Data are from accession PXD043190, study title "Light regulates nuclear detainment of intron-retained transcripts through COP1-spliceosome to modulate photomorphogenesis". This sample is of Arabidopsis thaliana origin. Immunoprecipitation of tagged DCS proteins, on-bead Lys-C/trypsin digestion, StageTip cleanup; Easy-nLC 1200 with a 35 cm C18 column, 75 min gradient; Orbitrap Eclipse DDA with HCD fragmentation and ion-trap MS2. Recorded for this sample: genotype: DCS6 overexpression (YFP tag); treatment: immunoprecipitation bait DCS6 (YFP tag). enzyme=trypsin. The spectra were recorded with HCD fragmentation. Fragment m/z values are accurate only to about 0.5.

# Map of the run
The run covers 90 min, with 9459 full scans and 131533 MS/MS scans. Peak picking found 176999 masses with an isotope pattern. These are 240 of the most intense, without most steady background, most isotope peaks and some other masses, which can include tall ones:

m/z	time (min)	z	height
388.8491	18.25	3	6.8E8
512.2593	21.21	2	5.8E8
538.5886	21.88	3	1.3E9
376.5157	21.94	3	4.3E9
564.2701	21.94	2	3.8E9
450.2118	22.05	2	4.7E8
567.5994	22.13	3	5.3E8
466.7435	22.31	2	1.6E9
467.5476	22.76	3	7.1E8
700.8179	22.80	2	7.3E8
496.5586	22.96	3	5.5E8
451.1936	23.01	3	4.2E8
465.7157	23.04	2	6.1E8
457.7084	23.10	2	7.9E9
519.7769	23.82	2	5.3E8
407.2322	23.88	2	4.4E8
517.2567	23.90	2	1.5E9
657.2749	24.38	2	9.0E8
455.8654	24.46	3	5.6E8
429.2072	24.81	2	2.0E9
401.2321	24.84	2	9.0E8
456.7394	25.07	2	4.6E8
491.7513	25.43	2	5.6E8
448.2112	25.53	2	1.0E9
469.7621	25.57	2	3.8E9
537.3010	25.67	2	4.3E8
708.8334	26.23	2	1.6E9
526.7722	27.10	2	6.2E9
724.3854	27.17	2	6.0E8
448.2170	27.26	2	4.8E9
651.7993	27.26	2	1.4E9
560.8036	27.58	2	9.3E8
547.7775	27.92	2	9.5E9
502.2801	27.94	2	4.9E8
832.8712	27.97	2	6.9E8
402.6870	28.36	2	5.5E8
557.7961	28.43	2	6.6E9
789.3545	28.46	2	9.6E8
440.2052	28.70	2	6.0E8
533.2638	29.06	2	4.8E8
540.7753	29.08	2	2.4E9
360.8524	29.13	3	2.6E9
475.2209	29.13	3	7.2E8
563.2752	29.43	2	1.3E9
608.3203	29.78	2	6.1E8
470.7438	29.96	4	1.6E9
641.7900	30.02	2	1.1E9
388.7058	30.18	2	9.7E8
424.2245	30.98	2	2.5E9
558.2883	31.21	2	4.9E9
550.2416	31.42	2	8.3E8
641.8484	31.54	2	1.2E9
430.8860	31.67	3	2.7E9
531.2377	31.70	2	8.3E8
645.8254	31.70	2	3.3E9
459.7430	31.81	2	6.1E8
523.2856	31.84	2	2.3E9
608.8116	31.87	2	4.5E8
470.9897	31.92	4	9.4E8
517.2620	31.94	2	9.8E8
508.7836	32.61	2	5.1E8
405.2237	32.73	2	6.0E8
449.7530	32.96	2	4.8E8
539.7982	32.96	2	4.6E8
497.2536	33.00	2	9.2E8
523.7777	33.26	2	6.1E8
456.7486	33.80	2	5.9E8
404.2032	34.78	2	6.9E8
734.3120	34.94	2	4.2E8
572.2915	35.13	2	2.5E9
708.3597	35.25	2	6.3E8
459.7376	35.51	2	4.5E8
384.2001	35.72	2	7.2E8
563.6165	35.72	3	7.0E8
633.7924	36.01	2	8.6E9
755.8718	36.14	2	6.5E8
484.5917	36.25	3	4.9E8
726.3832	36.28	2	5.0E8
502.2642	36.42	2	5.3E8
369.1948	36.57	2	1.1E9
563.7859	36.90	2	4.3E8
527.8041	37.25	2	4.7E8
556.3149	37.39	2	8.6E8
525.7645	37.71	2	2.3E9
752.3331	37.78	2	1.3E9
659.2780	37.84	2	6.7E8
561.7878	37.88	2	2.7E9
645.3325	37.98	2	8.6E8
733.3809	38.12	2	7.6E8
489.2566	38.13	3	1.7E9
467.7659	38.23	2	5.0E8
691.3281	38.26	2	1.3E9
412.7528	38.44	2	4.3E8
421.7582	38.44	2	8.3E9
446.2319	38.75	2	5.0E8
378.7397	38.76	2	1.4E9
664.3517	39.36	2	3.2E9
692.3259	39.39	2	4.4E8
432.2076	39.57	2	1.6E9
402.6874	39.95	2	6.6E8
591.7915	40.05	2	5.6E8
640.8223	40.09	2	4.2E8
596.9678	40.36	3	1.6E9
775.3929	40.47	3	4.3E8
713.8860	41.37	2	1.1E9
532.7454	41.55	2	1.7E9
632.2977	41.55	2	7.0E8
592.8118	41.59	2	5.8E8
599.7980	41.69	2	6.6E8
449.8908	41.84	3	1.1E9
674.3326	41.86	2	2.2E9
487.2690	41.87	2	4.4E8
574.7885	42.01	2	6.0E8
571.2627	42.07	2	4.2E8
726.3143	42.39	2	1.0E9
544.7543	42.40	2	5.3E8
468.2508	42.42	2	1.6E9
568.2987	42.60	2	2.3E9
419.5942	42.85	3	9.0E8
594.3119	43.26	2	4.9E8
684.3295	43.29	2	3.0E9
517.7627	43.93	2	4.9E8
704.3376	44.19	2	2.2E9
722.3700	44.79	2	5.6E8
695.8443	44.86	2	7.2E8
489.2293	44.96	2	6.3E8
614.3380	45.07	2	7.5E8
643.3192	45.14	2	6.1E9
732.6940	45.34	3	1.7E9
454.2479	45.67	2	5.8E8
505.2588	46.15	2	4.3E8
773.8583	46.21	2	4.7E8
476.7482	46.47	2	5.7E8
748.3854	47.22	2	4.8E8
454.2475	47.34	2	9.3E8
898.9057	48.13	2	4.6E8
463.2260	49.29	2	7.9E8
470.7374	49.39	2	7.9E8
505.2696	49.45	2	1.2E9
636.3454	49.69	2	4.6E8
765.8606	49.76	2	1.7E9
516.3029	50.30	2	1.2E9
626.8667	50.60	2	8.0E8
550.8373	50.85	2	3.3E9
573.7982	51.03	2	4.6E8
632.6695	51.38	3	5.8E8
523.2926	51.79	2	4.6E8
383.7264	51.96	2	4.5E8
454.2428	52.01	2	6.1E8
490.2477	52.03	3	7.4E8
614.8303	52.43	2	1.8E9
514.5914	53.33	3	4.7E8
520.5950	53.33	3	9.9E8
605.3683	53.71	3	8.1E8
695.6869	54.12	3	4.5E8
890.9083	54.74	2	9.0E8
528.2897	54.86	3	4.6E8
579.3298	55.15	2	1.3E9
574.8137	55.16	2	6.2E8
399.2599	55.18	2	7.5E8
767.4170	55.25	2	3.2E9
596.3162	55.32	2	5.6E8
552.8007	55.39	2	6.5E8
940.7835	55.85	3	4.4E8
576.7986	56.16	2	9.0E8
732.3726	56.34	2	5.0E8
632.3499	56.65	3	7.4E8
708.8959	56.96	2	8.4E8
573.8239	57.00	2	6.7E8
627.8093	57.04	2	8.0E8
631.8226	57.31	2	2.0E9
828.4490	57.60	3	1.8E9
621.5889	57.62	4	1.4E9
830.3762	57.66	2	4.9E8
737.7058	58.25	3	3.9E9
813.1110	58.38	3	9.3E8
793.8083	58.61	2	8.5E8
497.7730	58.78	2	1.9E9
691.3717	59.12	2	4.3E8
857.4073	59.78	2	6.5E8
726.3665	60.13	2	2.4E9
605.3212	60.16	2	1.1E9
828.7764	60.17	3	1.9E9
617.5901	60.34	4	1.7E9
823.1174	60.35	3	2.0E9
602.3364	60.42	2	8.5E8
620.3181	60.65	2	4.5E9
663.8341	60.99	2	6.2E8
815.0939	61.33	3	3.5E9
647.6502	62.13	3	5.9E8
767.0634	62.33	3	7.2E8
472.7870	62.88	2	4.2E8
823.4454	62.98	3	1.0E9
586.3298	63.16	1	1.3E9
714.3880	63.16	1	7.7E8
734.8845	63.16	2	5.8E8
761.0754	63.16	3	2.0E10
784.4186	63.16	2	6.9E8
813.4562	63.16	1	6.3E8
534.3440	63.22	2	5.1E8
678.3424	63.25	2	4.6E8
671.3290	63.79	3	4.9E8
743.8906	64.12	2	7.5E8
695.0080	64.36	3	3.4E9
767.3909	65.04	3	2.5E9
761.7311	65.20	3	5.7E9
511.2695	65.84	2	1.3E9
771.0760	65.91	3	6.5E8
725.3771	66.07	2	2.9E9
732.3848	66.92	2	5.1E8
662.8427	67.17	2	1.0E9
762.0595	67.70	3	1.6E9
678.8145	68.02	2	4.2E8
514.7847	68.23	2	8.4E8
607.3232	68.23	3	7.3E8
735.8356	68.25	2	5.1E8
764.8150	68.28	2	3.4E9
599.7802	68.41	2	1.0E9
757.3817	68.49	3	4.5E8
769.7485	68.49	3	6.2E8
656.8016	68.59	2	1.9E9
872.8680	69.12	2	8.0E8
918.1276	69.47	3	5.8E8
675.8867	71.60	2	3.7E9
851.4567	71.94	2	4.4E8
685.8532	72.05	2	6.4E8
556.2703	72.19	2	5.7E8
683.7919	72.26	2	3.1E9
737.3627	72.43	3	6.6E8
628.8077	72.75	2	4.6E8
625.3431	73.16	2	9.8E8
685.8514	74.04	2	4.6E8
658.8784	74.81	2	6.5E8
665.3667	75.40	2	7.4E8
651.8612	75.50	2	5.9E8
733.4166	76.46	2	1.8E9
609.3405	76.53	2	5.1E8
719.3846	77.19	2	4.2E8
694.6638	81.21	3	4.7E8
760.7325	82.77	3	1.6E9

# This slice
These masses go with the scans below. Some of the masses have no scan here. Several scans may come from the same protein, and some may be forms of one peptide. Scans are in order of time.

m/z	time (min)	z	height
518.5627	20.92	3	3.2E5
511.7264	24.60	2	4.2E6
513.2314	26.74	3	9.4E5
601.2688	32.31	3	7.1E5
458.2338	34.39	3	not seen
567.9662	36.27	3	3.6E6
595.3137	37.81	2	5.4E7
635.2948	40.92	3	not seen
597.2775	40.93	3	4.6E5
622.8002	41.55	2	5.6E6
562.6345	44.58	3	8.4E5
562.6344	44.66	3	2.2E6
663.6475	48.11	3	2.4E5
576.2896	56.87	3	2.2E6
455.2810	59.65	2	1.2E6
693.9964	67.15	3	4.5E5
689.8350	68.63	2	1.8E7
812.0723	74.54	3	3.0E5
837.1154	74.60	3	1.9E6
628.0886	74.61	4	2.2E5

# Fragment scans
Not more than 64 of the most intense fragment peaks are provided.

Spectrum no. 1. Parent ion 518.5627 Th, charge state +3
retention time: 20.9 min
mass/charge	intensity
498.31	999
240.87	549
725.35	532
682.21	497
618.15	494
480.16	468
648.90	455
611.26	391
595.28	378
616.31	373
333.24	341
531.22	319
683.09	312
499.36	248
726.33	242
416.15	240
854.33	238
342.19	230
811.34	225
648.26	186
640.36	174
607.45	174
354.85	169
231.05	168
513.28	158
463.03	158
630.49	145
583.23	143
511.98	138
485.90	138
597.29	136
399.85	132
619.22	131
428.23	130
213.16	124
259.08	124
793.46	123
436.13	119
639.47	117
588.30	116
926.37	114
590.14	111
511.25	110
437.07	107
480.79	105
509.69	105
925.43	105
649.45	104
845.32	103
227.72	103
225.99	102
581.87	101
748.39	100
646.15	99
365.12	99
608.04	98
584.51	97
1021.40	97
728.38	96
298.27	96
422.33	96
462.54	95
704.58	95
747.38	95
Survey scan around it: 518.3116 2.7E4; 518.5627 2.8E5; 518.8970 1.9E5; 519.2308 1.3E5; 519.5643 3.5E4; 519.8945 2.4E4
Proposed sequence: EETRLNESDM(ox)GEK, probability 99%
From: Elongation factor P (EF-P) family protein (At3g08740, A0A654F590)
Fragment matches: a2 (231.05), y4 2+ (240.87), b2 (259.08), y5 2+ (298.27), y3 (333.24), y4 or b8 2+ (480.16), b4-H2O (498.31), b4-H2O isotope (499.36), y5 (595.28), b10 2+ (611.26), y11 2+ (648.26), y6 (682.21), b12 2+ or y12-NH3 2+ (704.58), b6-H2O (725.35), b6-H2O isotope (726.33), y7 (811.34), y8 (925.43), y9-NH3 (1021.40)

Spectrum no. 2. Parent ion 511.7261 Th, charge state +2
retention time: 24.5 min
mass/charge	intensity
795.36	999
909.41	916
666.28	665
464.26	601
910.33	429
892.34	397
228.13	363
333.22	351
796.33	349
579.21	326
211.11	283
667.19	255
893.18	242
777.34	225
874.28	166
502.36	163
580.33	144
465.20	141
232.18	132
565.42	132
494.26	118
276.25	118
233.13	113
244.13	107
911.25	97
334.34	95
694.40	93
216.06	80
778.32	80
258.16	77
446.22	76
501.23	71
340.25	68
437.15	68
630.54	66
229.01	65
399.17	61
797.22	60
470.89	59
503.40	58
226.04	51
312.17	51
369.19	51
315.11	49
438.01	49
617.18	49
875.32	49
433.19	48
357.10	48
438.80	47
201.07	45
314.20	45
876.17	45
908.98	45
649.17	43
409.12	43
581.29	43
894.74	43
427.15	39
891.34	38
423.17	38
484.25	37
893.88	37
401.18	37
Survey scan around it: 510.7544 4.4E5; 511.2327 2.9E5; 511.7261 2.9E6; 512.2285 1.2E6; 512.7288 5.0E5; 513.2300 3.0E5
Proposed sequence: LNESDMGEK, probability 99%
From: Elongation factor P (EF-P) family protein (At3g08740, A0A654F590)
Fragment matches: b2-NH3 (211.11), b2 (228.13), y2-H2O (258.16), y2 (276.25), y3-H2O (315.11), y3 (333.22), b3-NH3 (340.25), b4-NH3 (427.15), y4 (464.26), y4 isotope (465.20), y5 (579.21), y5 isotope (580.33), y6 (666.28), y6 isotope (667.19), y7-H2O (777.34), y7 (795.36), y7 isotope (796.33), y8-H2O (891.34), y8-NH3 (892.34), y8-NH3 isotope (893.18), y8 (909.41), y8 isotope (910.33)

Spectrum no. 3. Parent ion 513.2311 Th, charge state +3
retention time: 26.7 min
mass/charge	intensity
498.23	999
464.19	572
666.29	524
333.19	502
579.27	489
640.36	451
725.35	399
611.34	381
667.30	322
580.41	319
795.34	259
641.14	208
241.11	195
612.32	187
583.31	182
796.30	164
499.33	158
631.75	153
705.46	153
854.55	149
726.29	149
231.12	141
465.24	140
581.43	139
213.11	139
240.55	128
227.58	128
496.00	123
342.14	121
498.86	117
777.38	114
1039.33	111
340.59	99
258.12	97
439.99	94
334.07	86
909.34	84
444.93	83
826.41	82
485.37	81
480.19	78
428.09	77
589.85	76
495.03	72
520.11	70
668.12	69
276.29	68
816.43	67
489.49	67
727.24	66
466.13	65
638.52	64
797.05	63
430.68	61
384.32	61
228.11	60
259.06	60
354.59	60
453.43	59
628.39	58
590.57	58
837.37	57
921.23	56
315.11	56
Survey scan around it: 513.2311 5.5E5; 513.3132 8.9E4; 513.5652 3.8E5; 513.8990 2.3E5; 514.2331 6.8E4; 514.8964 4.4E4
Compared with scan 1, the neutral mass is about 15.99 Da lighter. The peaks in common include scan 1's y3. Shifted by that mass, divided by the ion's charge: that scan's y5 to 579.27, y6 to 666.29, y7 to 795.34, y8 to 909.34, y11 2+ to 640.36.
Proposed sequence: EETRLNESDMGEK, probability 99%
From: Elongation factor P (EF-P) family protein (At3g08740, A0A654F590)
Fragment matches: a2 (231.12), b2-H2O (241.11), y2-H2O (258.12), y2 (276.29), y3 (333.19), b3-H2O (342.14), y4 (464.19), y4 isotope (465.24), b8 2+ (480.19), b4-H2O (498.23), y5 (579.27), y10 2+ (589.85), b5-H2O (611.34), b11 2+ (631.75), y11 2+ (640.36), y6 (666.29), b6-H2O (725.35), b6-H2O isotope (726.29), y7 (795.34), y7 isotope (796.30), y8 (909.34)

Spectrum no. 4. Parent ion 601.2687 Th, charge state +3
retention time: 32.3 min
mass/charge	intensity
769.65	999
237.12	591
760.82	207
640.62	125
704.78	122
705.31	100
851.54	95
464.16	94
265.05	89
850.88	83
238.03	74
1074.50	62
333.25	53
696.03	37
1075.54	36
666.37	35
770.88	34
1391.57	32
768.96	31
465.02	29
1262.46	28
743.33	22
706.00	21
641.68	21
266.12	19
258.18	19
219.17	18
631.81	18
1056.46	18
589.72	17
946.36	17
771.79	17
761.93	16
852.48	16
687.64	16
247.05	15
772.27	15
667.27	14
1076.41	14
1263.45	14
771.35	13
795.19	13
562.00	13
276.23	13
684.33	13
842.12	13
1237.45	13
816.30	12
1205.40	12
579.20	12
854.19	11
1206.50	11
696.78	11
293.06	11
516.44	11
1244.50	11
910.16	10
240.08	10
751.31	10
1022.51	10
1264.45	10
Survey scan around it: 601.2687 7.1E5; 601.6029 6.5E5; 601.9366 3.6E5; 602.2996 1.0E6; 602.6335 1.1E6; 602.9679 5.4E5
Compared with scan 3, the neutral mass is about 264.11 Da heavier. Recurring here: that scan's y3, y4, y6 and y11 2+.
Proposed sequence: TYEETRLNESDMGEK, probability 99%
From: Elongation factor P (EF-P) family protein (At3g08740, A0A654F590)
Fragment matches: a2 (237.12), b2 (265.05), y3 (333.25), y4 (464.16), y4 isotope (465.02), y11 2+ (640.62), y6 (666.37), y6 isotope (667.27), y12-H2O 2+ (696.03), y12 2+ (704.78), y13-NH3 2+ or y13-H2O 2+ (760.82), y13 2+ (769.65), y14 2+ (850.88), y11-NH3 (1262.46), y11-NH3 isotope (1263.45), y12-NH3 (1391.57)

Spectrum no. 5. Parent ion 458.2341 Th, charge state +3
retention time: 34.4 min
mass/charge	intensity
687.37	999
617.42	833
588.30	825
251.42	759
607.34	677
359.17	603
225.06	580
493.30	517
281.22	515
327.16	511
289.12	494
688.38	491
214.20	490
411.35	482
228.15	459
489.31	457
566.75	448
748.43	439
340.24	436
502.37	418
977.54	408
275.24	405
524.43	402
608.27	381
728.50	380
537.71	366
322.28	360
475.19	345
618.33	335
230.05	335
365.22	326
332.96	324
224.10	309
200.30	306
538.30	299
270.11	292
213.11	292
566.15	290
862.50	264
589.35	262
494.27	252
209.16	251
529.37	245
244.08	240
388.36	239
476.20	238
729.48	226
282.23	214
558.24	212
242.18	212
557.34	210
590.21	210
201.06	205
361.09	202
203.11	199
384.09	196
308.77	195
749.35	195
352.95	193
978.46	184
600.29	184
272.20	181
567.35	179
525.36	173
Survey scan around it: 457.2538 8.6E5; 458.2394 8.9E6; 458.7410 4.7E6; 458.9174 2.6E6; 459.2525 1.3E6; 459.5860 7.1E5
Proposed sequence: QLGPDNMDNLKK, probability 99%
From: Basic transcription factor 3 (BTF3, Q9SMW7)
Fragment matches: a2 (214.20), b2 (242.18), y2 (275.24), b3-H2O (281.22), y9 3+ (359.17), y3 (388.36), y8 2+ (489.31), b9 2+ or b5-H2O (493.30), y4 (502.37), y9 2+ (537.71), y10-H2O 2+ (557.34), y10 2+ (566.75), y5 (617.42), y5 isotope (618.33), y6 (748.43), y6 isotope (749.35), y7 (862.50), y8 (977.54), y8 isotope (978.46)

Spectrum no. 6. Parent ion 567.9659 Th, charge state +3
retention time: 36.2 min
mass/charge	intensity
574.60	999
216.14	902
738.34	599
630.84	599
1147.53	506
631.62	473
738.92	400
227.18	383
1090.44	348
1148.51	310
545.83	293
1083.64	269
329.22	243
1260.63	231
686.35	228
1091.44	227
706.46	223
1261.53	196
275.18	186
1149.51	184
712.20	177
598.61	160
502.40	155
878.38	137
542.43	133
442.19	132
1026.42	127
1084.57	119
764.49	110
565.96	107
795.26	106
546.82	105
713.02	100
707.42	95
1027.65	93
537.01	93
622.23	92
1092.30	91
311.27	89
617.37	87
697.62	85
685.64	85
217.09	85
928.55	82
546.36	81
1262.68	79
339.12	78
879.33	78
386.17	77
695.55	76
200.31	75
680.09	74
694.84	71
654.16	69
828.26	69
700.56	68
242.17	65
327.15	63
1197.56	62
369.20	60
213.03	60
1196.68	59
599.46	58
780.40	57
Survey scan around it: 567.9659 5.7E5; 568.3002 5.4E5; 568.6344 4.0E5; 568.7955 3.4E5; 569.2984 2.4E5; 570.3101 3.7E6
Compared with scan 5, the neutral mass is about 329.20 Da heavier. The peaks in common include scan 5's y2, y4 and y5.
Proposed sequence: IISQLGPDNM(ox)DNLKK, probability 99%
From: Basic transcription factor 3 (BTF3, Q9SMW7)
Fragment matches: b2 (227.18), y2 (275.18), b4 (442.19), y4 (502.40), y9 2+ (545.83), y10 2+ (574.60), y5 (617.37), y11 2+ (630.84), y12 2+ (694.84), y13 2+ (738.34), y6 (764.49), y14 2+ (795.26), y7 (878.38), y7 isotope (879.33), y9 (1090.44), y9 isotope (1091.44), y10 (1147.53), y10 isotope (1148.51), y11 (1260.63), y11 isotope (1261.53)

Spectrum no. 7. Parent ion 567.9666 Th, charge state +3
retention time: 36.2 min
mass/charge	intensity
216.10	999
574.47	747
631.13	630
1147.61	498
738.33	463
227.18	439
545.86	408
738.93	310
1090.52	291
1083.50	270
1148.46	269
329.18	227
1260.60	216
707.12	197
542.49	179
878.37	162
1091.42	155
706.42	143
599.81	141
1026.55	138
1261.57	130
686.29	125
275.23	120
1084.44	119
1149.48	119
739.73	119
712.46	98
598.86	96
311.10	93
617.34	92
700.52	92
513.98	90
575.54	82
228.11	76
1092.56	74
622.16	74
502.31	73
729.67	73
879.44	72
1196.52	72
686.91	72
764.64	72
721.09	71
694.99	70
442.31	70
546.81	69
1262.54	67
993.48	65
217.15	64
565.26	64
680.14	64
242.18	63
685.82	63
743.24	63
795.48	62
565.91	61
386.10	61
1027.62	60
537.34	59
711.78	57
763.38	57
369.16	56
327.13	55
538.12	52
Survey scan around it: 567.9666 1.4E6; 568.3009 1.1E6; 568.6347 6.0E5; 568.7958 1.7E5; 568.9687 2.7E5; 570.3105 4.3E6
Same precursor as scan 6 and at about the same time. Recurring here: that scan's y9, y9 2+, y10, y10 2+, y11, y11 2+, y12 2+ and y13 2+.
Proposed sequence: IISQLGPDNM(ox)DNLKK, probability 99%
From: Basic transcription factor 3 (BTF3, Q9SMW7)
Fragment matches: b2 (227.18), y2 (275.23), b4 (442.31), y4 (502.31), y9 2+ (545.86), y10-H2O 2+ (565.26), y10 2+ (574.47), y5 (617.34), y11 2+ (631.13), y12-H2O 2+ (685.82), y12 2+ (694.99), y13 2+ (738.33), y7 (878.37), y7 isotope (879.44), y8 (993.48), y9 (1090.52), y9 isotope (1091.42), y10 (1147.61), y10 isotope (1148.46), y11 (1260.60), y11 isotope (1261.57)

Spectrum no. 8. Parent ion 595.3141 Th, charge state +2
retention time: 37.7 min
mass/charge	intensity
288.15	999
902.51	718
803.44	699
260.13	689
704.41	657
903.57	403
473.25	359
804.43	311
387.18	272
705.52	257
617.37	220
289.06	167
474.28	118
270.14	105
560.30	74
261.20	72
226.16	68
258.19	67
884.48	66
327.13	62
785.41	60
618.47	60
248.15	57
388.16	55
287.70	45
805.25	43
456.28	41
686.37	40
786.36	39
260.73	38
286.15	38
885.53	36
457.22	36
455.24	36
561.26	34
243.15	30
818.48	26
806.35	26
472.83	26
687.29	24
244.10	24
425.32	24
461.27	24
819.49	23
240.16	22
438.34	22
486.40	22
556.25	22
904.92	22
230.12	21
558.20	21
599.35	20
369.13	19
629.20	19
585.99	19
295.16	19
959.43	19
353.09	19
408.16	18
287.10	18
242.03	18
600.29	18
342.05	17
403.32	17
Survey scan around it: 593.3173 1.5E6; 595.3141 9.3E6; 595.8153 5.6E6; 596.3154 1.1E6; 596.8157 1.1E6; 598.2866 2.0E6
Proposed sequence: TWVVSGSPQTK, probability 99%
From: Basic transcription factor 3 (BTF3, Q9SMW7)
Fragment matches: y2-H2O (230.12), y2 (248.15), a2 (260.13), b2-H2O (270.14), b2 (288.15), b3 (387.18), b3 isotope (388.16), y4-H2O (455.24), y4-NH3 (456.28), y4 (473.25), y4 isotope (474.28), b4 (486.40), y5 (560.30), y5 isotope (561.26), y6-H2O (599.35), y6 (617.37), y6 isotope (618.47), y7-H2O (686.37), y7 (704.41), y7 isotope (705.52), y8-H2O (785.41), y8 (803.44), y8 isotope (804.43), y9-H2O (884.48), y9 (902.51), y9 isotope (903.57)

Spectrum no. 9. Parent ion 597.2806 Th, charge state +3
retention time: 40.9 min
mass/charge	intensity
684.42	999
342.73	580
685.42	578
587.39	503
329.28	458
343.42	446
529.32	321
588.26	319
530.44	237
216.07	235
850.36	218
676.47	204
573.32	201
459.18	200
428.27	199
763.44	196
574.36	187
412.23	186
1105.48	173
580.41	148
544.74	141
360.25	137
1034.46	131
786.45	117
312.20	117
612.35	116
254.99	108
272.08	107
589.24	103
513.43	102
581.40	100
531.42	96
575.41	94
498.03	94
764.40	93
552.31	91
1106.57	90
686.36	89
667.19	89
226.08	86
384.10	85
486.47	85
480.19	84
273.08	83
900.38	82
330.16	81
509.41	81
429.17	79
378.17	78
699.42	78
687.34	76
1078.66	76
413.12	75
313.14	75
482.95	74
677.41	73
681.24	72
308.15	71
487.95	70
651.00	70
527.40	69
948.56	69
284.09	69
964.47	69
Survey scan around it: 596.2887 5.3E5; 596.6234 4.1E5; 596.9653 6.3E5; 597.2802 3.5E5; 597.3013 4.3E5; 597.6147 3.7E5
Proposed sequence: SGAPVWNNNSSM(ox)TVGPR, probability 99%
From: Catalase-2 (CAT2, P25819)
Fragment matches: b3 (216.07), y2 (272.08), y3-NH3 (312.20), y3 (329.28), b5 (412.23), y4 (428.27), y4 isotope (429.17), y9 2+ (482.95), y5 (529.32), y6 (676.47), y6 isotope (677.41), y7 (763.44), y7 isotope (764.40), y8 (850.36), y9 (964.47), y10 (1078.66)

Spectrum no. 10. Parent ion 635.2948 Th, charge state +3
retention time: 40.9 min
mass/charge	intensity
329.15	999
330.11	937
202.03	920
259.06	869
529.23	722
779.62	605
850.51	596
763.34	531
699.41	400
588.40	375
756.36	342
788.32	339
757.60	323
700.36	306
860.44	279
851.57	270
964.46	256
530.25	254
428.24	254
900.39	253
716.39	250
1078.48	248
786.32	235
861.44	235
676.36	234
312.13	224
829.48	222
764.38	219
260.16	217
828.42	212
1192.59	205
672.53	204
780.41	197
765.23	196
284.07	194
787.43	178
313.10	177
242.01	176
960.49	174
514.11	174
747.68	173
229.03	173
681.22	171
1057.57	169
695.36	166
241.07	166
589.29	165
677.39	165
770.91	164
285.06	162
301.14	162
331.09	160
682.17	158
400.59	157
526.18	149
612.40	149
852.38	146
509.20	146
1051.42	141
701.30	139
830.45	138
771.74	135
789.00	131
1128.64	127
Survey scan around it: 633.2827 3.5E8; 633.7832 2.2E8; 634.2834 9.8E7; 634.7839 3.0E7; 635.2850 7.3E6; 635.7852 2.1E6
Relative to scan 9, the neutral mass is about 114.04 Da heavier. Shared peaks include scan 9's y3, y4, y5, y6, y7, y8, y9 and y10. Shifted by that mass: that scan's b5 to 526.18 (b6 here).
Proposed sequence: NSGAPVWNNNSSM(ox)TVGPR, probability 99%
From: Catalase-2 (CAT2, P25819)
Fragment matches: b2 (202.03), b3-H2O (241.07), b3-NH3 (242.01), b3 (259.06), b4-H2O or y3-NH3 (312.13), y3 (329.15), y4 (428.24), b6-NH3 (509.20), b6 (526.18), y5 (529.23), y5 isotope (530.25), y6 (676.36), y7 (763.34), y7 isotope (764.38), b15 2+ or y14 2+ (788.32), y8 (850.51), y8 isotope (851.57), y9 (964.46), y10 (1078.48), y11 (1192.59)

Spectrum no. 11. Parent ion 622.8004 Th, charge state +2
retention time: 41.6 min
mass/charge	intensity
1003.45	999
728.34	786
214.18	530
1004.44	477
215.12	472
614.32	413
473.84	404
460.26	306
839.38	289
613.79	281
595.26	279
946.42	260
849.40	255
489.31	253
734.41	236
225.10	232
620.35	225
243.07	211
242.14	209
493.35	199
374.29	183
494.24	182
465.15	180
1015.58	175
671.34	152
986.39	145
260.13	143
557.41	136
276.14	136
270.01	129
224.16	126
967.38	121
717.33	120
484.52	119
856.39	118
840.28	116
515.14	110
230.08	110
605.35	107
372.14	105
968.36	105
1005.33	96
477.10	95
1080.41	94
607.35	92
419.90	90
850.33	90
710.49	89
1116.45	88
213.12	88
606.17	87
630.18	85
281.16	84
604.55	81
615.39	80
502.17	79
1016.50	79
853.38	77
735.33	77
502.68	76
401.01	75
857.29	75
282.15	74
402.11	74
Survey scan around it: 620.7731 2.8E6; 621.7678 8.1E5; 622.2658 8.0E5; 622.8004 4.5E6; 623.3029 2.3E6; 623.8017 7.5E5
Relative to scan 5, the neutral mass is about 128.09 Da lighter. Recurring here: that scan's b2. Shifted by that mass: scan 5's y3 to 260.13 (y2 here), y4 to 374.29 (y3 here), y5 to 489.31 (y4 here), y6 to 620.35 (y5 here), y7 to 734.41 (y6 here).
Proposed sequence: QLGPDNMDNLK, probability 99%
From: Basic transcription factor 3 (BTF3, Q9SMW7)
Fragment matches: a2 (214.18), b2-H2O (224.16), b2-NH3 (225.10), b2 (242.14), y2 (260.13), b3-H2O (281.16), y3 (374.29), y8 2+ (473.84), y4 (489.31), b5-H2O or y9-H2O 2+ (493.35), y9 2+ (502.17), b6-H2O (607.35), precursor-H2O 2+ (613.79), y5 (620.35), y6-NH3 (717.33), y6 (734.41), y6 isotope (735.33), y7 (849.40), y7 isotope (850.33), b8-H2O (853.38), y8 (946.42), b9-H2O (967.38), y9 (1003.45), y9 isotope (1004.44), y10 (1116.45)

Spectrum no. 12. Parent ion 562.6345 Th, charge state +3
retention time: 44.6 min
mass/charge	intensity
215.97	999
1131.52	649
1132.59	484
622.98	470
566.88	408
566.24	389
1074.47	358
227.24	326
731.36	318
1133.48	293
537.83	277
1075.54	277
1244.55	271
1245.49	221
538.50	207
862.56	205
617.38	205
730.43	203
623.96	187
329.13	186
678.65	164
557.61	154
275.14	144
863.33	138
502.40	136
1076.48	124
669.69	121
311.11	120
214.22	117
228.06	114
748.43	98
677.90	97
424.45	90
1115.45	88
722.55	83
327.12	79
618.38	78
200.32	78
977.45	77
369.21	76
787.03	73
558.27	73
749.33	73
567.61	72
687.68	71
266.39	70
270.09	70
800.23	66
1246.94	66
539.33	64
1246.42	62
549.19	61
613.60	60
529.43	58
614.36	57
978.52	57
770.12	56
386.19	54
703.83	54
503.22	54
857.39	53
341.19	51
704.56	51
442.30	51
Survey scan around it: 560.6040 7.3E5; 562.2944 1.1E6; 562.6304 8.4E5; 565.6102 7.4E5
Against scan 6, this peptide measures about 15.99 Da lighter. The peaks in common include that scan's b2, b4, y2, y4 and y5. Shifted by that mass, divided by the ion's charge: that scan's y6 to 748.43, y7 to 862.56, y9 to 1074.47, y9 2+ to 537.83, y10 to 1131.52.
Proposed sequence: IISQLGPDNMDNLKK, probability 99%
From: Basic transcription factor 3 (BTF3, Q9SMW7)
Fragment matches: b2 (227.24), y2 (275.14), b4 (442.30), y4 (502.40), y4 isotope (503.22), y9 2+ (537.83), y10 2+ (566.24), y5 (617.38), y5 isotope (618.38), y11 2+ (622.98), y12-H2O 2+ (677.90), y13 2+ or y6-H2O (730.43), y6-NH3 (731.36), y6 (748.43), y14 2+ (787.03), y7 (862.56), y8 (977.45), y8 isotope (978.52), y9 (1074.47), y9 isotope (1075.54), y10 (1131.52), y10 isotope (1132.59), y11 (1244.55), y11 isotope (1245.49)

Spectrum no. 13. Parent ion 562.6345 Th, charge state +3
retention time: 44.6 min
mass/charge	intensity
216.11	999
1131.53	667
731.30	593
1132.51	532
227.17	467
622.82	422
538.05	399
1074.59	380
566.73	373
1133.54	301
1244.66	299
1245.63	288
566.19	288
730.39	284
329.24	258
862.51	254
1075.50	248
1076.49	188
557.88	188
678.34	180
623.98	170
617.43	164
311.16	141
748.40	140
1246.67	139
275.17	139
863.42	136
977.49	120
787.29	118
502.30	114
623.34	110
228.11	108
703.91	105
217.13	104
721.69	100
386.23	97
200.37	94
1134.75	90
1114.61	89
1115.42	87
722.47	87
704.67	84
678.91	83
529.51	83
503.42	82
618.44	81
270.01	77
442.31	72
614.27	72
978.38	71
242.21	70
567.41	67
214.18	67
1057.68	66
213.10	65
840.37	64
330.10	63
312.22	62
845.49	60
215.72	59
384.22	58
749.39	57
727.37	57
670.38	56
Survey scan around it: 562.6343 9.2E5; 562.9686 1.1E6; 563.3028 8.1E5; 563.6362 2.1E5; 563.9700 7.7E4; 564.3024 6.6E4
Same precursor as scan 12 and at about the same time. The peaks in common include scan 12's y8, y9, y9 2+, y10, y10 2+, y11, y11 2+ and y14 2+.
Proposed sequence: IISQLGPDNMDNLKK, probability 99%
From: Basic transcription factor 3 (BTF3, Q9SMW7)
Fragment matches: b2 (227.17), y2 (275.17), b4 (442.31), y4 (502.30), y9 2+ (538.05), y10 2+ (566.73), y5 (617.43), y5 isotope (618.44), y11 2+ (622.82), y13 2+ or y6-H2O (730.39), y6 (748.40), y6 isotope (749.39), y14 2+ (787.29), y7-NH3 (845.49), y7 (862.51), y7 isotope (863.42), y8 (977.49), y8 isotope (978.38), y9 (1074.59), y9 isotope (1075.50), y10 (1131.53), y10 isotope (1132.51), y11 (1244.66), y11 isotope (1245.63)

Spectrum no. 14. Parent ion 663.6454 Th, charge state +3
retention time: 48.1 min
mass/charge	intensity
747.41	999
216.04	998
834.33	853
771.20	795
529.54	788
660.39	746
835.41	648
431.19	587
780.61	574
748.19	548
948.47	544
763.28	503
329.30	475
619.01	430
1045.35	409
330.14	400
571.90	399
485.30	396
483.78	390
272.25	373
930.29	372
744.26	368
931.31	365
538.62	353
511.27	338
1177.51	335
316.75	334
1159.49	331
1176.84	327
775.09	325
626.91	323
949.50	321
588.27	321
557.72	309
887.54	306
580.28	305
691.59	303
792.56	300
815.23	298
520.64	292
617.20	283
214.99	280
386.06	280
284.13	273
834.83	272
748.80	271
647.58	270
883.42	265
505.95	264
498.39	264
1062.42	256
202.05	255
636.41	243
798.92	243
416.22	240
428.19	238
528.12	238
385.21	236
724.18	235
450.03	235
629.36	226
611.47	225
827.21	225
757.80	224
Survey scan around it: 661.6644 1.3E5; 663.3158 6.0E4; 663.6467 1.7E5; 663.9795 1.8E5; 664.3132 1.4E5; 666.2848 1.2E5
Compared with scan 10, this peptide measures about 85.05 Da heavier. Shared peaks include scan 10's y3, y4 and y5.
Proposed sequence: TNSGAPVWNNNSSMTVGPR, probability 99%
From: Catalase-2 (CAT2, P25819)
Fragment matches: y4 2+ (214.99), b2 (216.04), y2 (272.25), y3 (329.30), y4 (428.19), b5 (431.19), b6 (528.12), y5 (529.54), y6 (660.39), y7 (747.41), y15 2+ (815.23), y8 (834.33), y17 2+ (887.54), y9 (948.47), y9 isotope (949.50), y10 (1062.42)

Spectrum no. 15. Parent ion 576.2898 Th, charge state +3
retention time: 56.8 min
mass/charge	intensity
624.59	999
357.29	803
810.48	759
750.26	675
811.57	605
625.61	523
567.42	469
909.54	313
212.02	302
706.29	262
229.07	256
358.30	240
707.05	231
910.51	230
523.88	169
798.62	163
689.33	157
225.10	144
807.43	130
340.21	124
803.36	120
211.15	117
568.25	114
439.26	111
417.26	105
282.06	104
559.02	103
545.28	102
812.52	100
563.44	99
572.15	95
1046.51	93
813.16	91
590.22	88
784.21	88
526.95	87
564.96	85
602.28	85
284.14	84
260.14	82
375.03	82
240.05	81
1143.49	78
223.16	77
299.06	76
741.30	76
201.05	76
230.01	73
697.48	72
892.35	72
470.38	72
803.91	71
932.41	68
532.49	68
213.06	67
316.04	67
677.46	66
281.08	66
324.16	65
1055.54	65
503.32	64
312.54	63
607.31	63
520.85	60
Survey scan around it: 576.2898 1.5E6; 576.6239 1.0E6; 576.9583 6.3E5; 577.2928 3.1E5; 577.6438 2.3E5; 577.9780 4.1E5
Proposed sequence: NNSYDSHVWGPLPLK, probability 99%
From: Chloroplast processing peptidase (PLSP1, Q8H0W1)
Fragment matches: a2 (201.05), b2-H2O (211.15), b2-NH3 (212.02), b2 (229.07), y2 (260.14), y5 2+ (284.14), b3-NH3 (299.06), b3 (316.04), y3-NH3 (340.21), y3 (357.29), y3 isotope (358.30), y11 3+ (417.26), y4 (470.38), y9 2+ (523.88), y5 (567.42), y5 isotope (568.25), y6-NH3 (607.31), y6 or y11 2+ (624.59), y12-H2O 2+ (697.48), y12 2+ (706.29), y13 2+ (750.26), y7 (810.48), y8 (909.54), y8 isotope (910.51), y9 (1046.51), b10-NH3 (1143.49)

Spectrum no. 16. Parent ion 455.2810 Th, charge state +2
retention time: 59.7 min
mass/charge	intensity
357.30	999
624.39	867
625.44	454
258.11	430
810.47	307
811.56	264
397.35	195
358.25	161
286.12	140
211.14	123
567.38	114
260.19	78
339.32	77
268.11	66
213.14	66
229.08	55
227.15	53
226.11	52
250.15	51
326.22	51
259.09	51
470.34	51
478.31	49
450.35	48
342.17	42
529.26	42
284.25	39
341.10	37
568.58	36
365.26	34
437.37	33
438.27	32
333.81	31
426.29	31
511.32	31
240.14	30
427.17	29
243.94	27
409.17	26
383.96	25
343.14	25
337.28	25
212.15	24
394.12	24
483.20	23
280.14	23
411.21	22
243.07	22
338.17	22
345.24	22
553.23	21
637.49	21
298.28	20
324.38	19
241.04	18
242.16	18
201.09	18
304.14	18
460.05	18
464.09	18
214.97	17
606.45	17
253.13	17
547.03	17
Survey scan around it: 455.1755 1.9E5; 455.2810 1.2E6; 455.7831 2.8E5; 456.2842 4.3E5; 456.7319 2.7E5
Relative to scan 15, this peptide measures about 817.30 Da lighter. The peaks in common include that scan's y2, y3, y4, y5 and y7.
Proposed sequence: VWGPLPLK, probability 99%
From: Chloroplast processing peptidase (PLSP1, Q8H0W1)
Fragment matches: a2 (258.11), y2 (260.19), b2-H2O (268.11), b2 (286.12), y3-H2O (339.32), y3 (357.30), y3 isotope (358.25), y4 (470.34), b5 (553.23), y5 (567.38), y6 (624.39), y6 isotope (625.44), y7 (810.47)

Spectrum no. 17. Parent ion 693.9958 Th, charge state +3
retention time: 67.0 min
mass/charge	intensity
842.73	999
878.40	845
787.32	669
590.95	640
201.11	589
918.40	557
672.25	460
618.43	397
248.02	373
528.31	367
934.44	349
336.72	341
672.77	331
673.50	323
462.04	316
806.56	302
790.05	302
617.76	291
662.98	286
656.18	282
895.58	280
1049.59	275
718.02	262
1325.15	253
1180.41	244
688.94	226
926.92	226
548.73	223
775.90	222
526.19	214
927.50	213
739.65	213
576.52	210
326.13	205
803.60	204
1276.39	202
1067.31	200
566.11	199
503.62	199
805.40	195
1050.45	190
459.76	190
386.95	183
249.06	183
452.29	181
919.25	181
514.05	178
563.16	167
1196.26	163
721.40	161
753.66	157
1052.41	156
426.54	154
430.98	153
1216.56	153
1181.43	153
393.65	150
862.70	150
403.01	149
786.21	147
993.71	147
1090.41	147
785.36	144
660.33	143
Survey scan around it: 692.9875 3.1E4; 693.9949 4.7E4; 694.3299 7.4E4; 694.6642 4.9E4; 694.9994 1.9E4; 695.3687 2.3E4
Proposed sequence: IDPADEDKFDFDPLDVTK, probability 99%
From: Catalase-2 (CAT2, P25819)
Fragment matches: a2 (201.11), y2 (248.02), b3 (326.13), y6 2+ (336.72), y4 (462.04), y11 2+ (662.98), y6 (672.25), b13 2+ (753.66), y13 2+ (785.36), y7 (787.32), y14 2+ (842.73), y15 2+ (878.40), y16 2+ (926.92), y8 (934.44), y9 (1049.59), y9 isotope (1050.45)

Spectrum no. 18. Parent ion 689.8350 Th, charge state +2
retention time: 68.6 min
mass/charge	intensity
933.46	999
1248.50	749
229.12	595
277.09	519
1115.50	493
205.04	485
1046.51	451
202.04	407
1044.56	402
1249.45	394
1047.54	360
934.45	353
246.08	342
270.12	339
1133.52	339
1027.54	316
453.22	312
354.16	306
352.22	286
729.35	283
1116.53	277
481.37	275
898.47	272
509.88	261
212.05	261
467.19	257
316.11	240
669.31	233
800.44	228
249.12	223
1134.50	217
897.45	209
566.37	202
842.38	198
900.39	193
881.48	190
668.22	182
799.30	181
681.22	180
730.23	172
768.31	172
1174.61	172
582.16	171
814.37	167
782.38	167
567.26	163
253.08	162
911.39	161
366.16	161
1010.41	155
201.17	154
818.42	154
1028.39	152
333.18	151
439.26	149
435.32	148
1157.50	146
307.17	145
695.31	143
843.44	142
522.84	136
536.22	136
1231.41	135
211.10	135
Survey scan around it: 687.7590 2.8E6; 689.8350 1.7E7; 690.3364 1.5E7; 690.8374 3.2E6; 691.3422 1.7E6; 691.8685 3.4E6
Proposed sequence: GFFEVTHDISNL, probability 99%
From: Catalase-2 (CAT2, P25819) (or a close relative)
Fragment matches: b2 (205.04), y2-NH3 (229.12), y2 (246.08), y3 (333.18), b3 (352.22), a4 (453.22), b8 2+ (467.19), b4 (481.37), y7-NH3 (782.38), y7 (799.30), b7-H2O (800.44), b7 (818.42), y8-NH3 (881.48), y8 (898.47), b8 (933.46), b8 isotope (934.45), y9 (1027.54), y9 isotope (1028.39), b9 (1046.51), b9 isotope (1047.54), b10-H2O (1115.50), b10-H2O isotope (1116.53), b10 (1133.52), b10 isotope (1134.50), y10 (1174.61)

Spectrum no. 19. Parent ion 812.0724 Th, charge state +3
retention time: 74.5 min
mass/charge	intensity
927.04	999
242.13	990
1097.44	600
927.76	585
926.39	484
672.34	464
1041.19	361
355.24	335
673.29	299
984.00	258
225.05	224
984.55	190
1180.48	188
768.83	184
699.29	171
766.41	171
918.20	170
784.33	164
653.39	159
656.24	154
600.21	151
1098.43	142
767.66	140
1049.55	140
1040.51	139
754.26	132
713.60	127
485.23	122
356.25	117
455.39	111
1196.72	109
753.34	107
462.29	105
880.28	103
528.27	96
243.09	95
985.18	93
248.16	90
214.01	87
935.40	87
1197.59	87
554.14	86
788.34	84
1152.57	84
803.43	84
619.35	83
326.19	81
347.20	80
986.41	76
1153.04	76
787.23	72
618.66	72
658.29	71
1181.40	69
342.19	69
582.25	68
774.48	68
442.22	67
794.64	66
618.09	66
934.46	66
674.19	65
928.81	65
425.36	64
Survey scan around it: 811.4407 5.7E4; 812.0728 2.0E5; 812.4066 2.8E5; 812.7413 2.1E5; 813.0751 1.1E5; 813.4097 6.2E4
Relative to scan 17, the neutral mass is about 354.23 Da heavier. The peaks in common include scan 17's y2, y4, y6, y7, y8 and y9.
Proposed sequence: IQIIDPADEDKFDFDPLDVTK, probability 99%
From: Catalase-2 (CAT2, P25819)
Fragment matches: a2 (214.01), b2-NH3 (225.05), b2 (242.13), y2 (248.16), y3 (347.20), b3 (355.24), b3 isotope (356.25), y4 (462.29), y16 3+ (618.09), y6 (672.34), y20 3+ (774.48), y7 (787.23), y16 2+ (926.39), y8 (934.46), y17 2+ (984.00), y18 2+ (1040.51), y9 (1049.55), y19 2+ (1097.44), y10 (1196.72), y10 isotope (1197.59)

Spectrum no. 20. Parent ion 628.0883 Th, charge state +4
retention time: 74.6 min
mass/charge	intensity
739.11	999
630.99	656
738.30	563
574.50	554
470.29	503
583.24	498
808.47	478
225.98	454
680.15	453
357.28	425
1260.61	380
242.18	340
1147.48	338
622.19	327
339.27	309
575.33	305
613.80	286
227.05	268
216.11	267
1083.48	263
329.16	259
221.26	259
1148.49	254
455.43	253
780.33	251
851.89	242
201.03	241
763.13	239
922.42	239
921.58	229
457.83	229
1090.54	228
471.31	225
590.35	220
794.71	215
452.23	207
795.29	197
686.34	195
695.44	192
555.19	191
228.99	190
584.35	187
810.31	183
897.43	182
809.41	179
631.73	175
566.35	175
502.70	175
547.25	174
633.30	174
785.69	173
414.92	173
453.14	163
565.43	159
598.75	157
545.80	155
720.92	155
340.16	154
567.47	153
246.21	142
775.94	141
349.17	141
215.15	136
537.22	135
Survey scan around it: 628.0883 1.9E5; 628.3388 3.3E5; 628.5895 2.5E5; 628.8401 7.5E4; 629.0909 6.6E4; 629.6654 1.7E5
Relative to scan 7, the neutral mass is about 807.45 Da heavier. Recurring here: scan 7's y9, y9 2+, y10, y10 2+, y11, y11 2+ and y13 2+.
Proposed sequence: LQDILPQIISQLGPDNM(ox)DNLKK, probability 99%
From: Basic transcription factor 3 (BTF3, Q9SMW7)
Fragment matches: b2 (242.18), a3 (329.16), b3 (357.28), b4-H2O (452.23), b4 (470.29), y9 2+ (545.80), b5-H2O or y10-H2O 2+ (565.43), b5-NH3 (566.35), y10 2+ (574.50), b5 (583.24), b5 isotope (584.35), y11 2+ (630.99), y13 2+ (738.30), b7 (808.47), b7 isotope (809.41), b8 (921.58), y9 (1090.54), y10 (1147.48), y10 isotope (1148.49), y11 (1260.61)

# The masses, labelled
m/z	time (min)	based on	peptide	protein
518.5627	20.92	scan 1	EETRLNESDM(ox)GEK	Elongation factor P (EF-P) family protein (A0A654F590)
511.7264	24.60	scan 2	LNESDMGEK	Elongation factor P (EF-P) family protein (A0A654F590)
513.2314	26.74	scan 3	EETRLNESDMGEK	Elongation factor P (EF-P) family protein (A0A654F590)
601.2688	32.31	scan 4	TYEETRLNESDMGEK	Elongation factor P (EF-P) family protein (A0A654F590)
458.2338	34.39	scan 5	QLGPDNMDNLKK	BTF3
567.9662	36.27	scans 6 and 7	IISQLGPDNM(ox)DNLKK	BTF3
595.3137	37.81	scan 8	TWVVSGSPQTK	BTF3
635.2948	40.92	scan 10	NSGAPVWNNNSSM(ox)TVGPR	CAT2
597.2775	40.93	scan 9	SGAPVWNNNSSM(ox)TVGPR	CAT2
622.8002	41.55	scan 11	QLGPDNMDNLK	BTF3
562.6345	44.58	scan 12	IISQLGPDNMDNLKK	BTF3
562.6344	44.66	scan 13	IISQLGPDNMDNLKK	BTF3
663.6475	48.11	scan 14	TNSGAPVWNNNSSMTVGPR	CAT2
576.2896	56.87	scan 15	NNSYDSHVWGPLPLK	PLSP1
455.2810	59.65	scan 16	VWGPLPLK	PLSP1
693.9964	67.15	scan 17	IDPADEDKFDFDPLDVTK	CAT2
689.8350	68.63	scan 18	GFFEVTHDISNL	CAT2 (or a close relative)
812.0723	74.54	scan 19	IQIIDPADEDKFDFDPLDVTK	CAT2
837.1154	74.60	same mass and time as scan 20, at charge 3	LQDILPQIISQLGPDNM(ox)DNLKK	BTF3
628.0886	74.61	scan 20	LQDILPQIISQLGPDNM(ox)DNLKK	BTF3

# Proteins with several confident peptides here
- Scans 1, 2, 3 and 4: 3 peptides of Elongation factor P (EF-P) family protein (At3g08740, A0A654F590). These scans cover residues 138-152 of its 236 residues.
- Scans 5, 6, 7, 8, 11, 12, 13 and 20: 5 peptides of Basic transcription factor 3 (BTF3, Q9SMW7). These scans cover residues 81-91 and 93-114 of its 165 residues.
- Scans 9, 10, 14, 17, 18 and 19: 6 peptides of Catalase-2 (CAT2, P25819). These scans cover residues 19-37, 73-84 and 271-291 of its 492 residues. 1 of the peptides could also come from a close relative.
- Scans 15 and 16: 2 peptides of Chloroplast processing peptidase (PLSP1, Q8H0W1). These scans cover residues 247-261 of its 291 residues.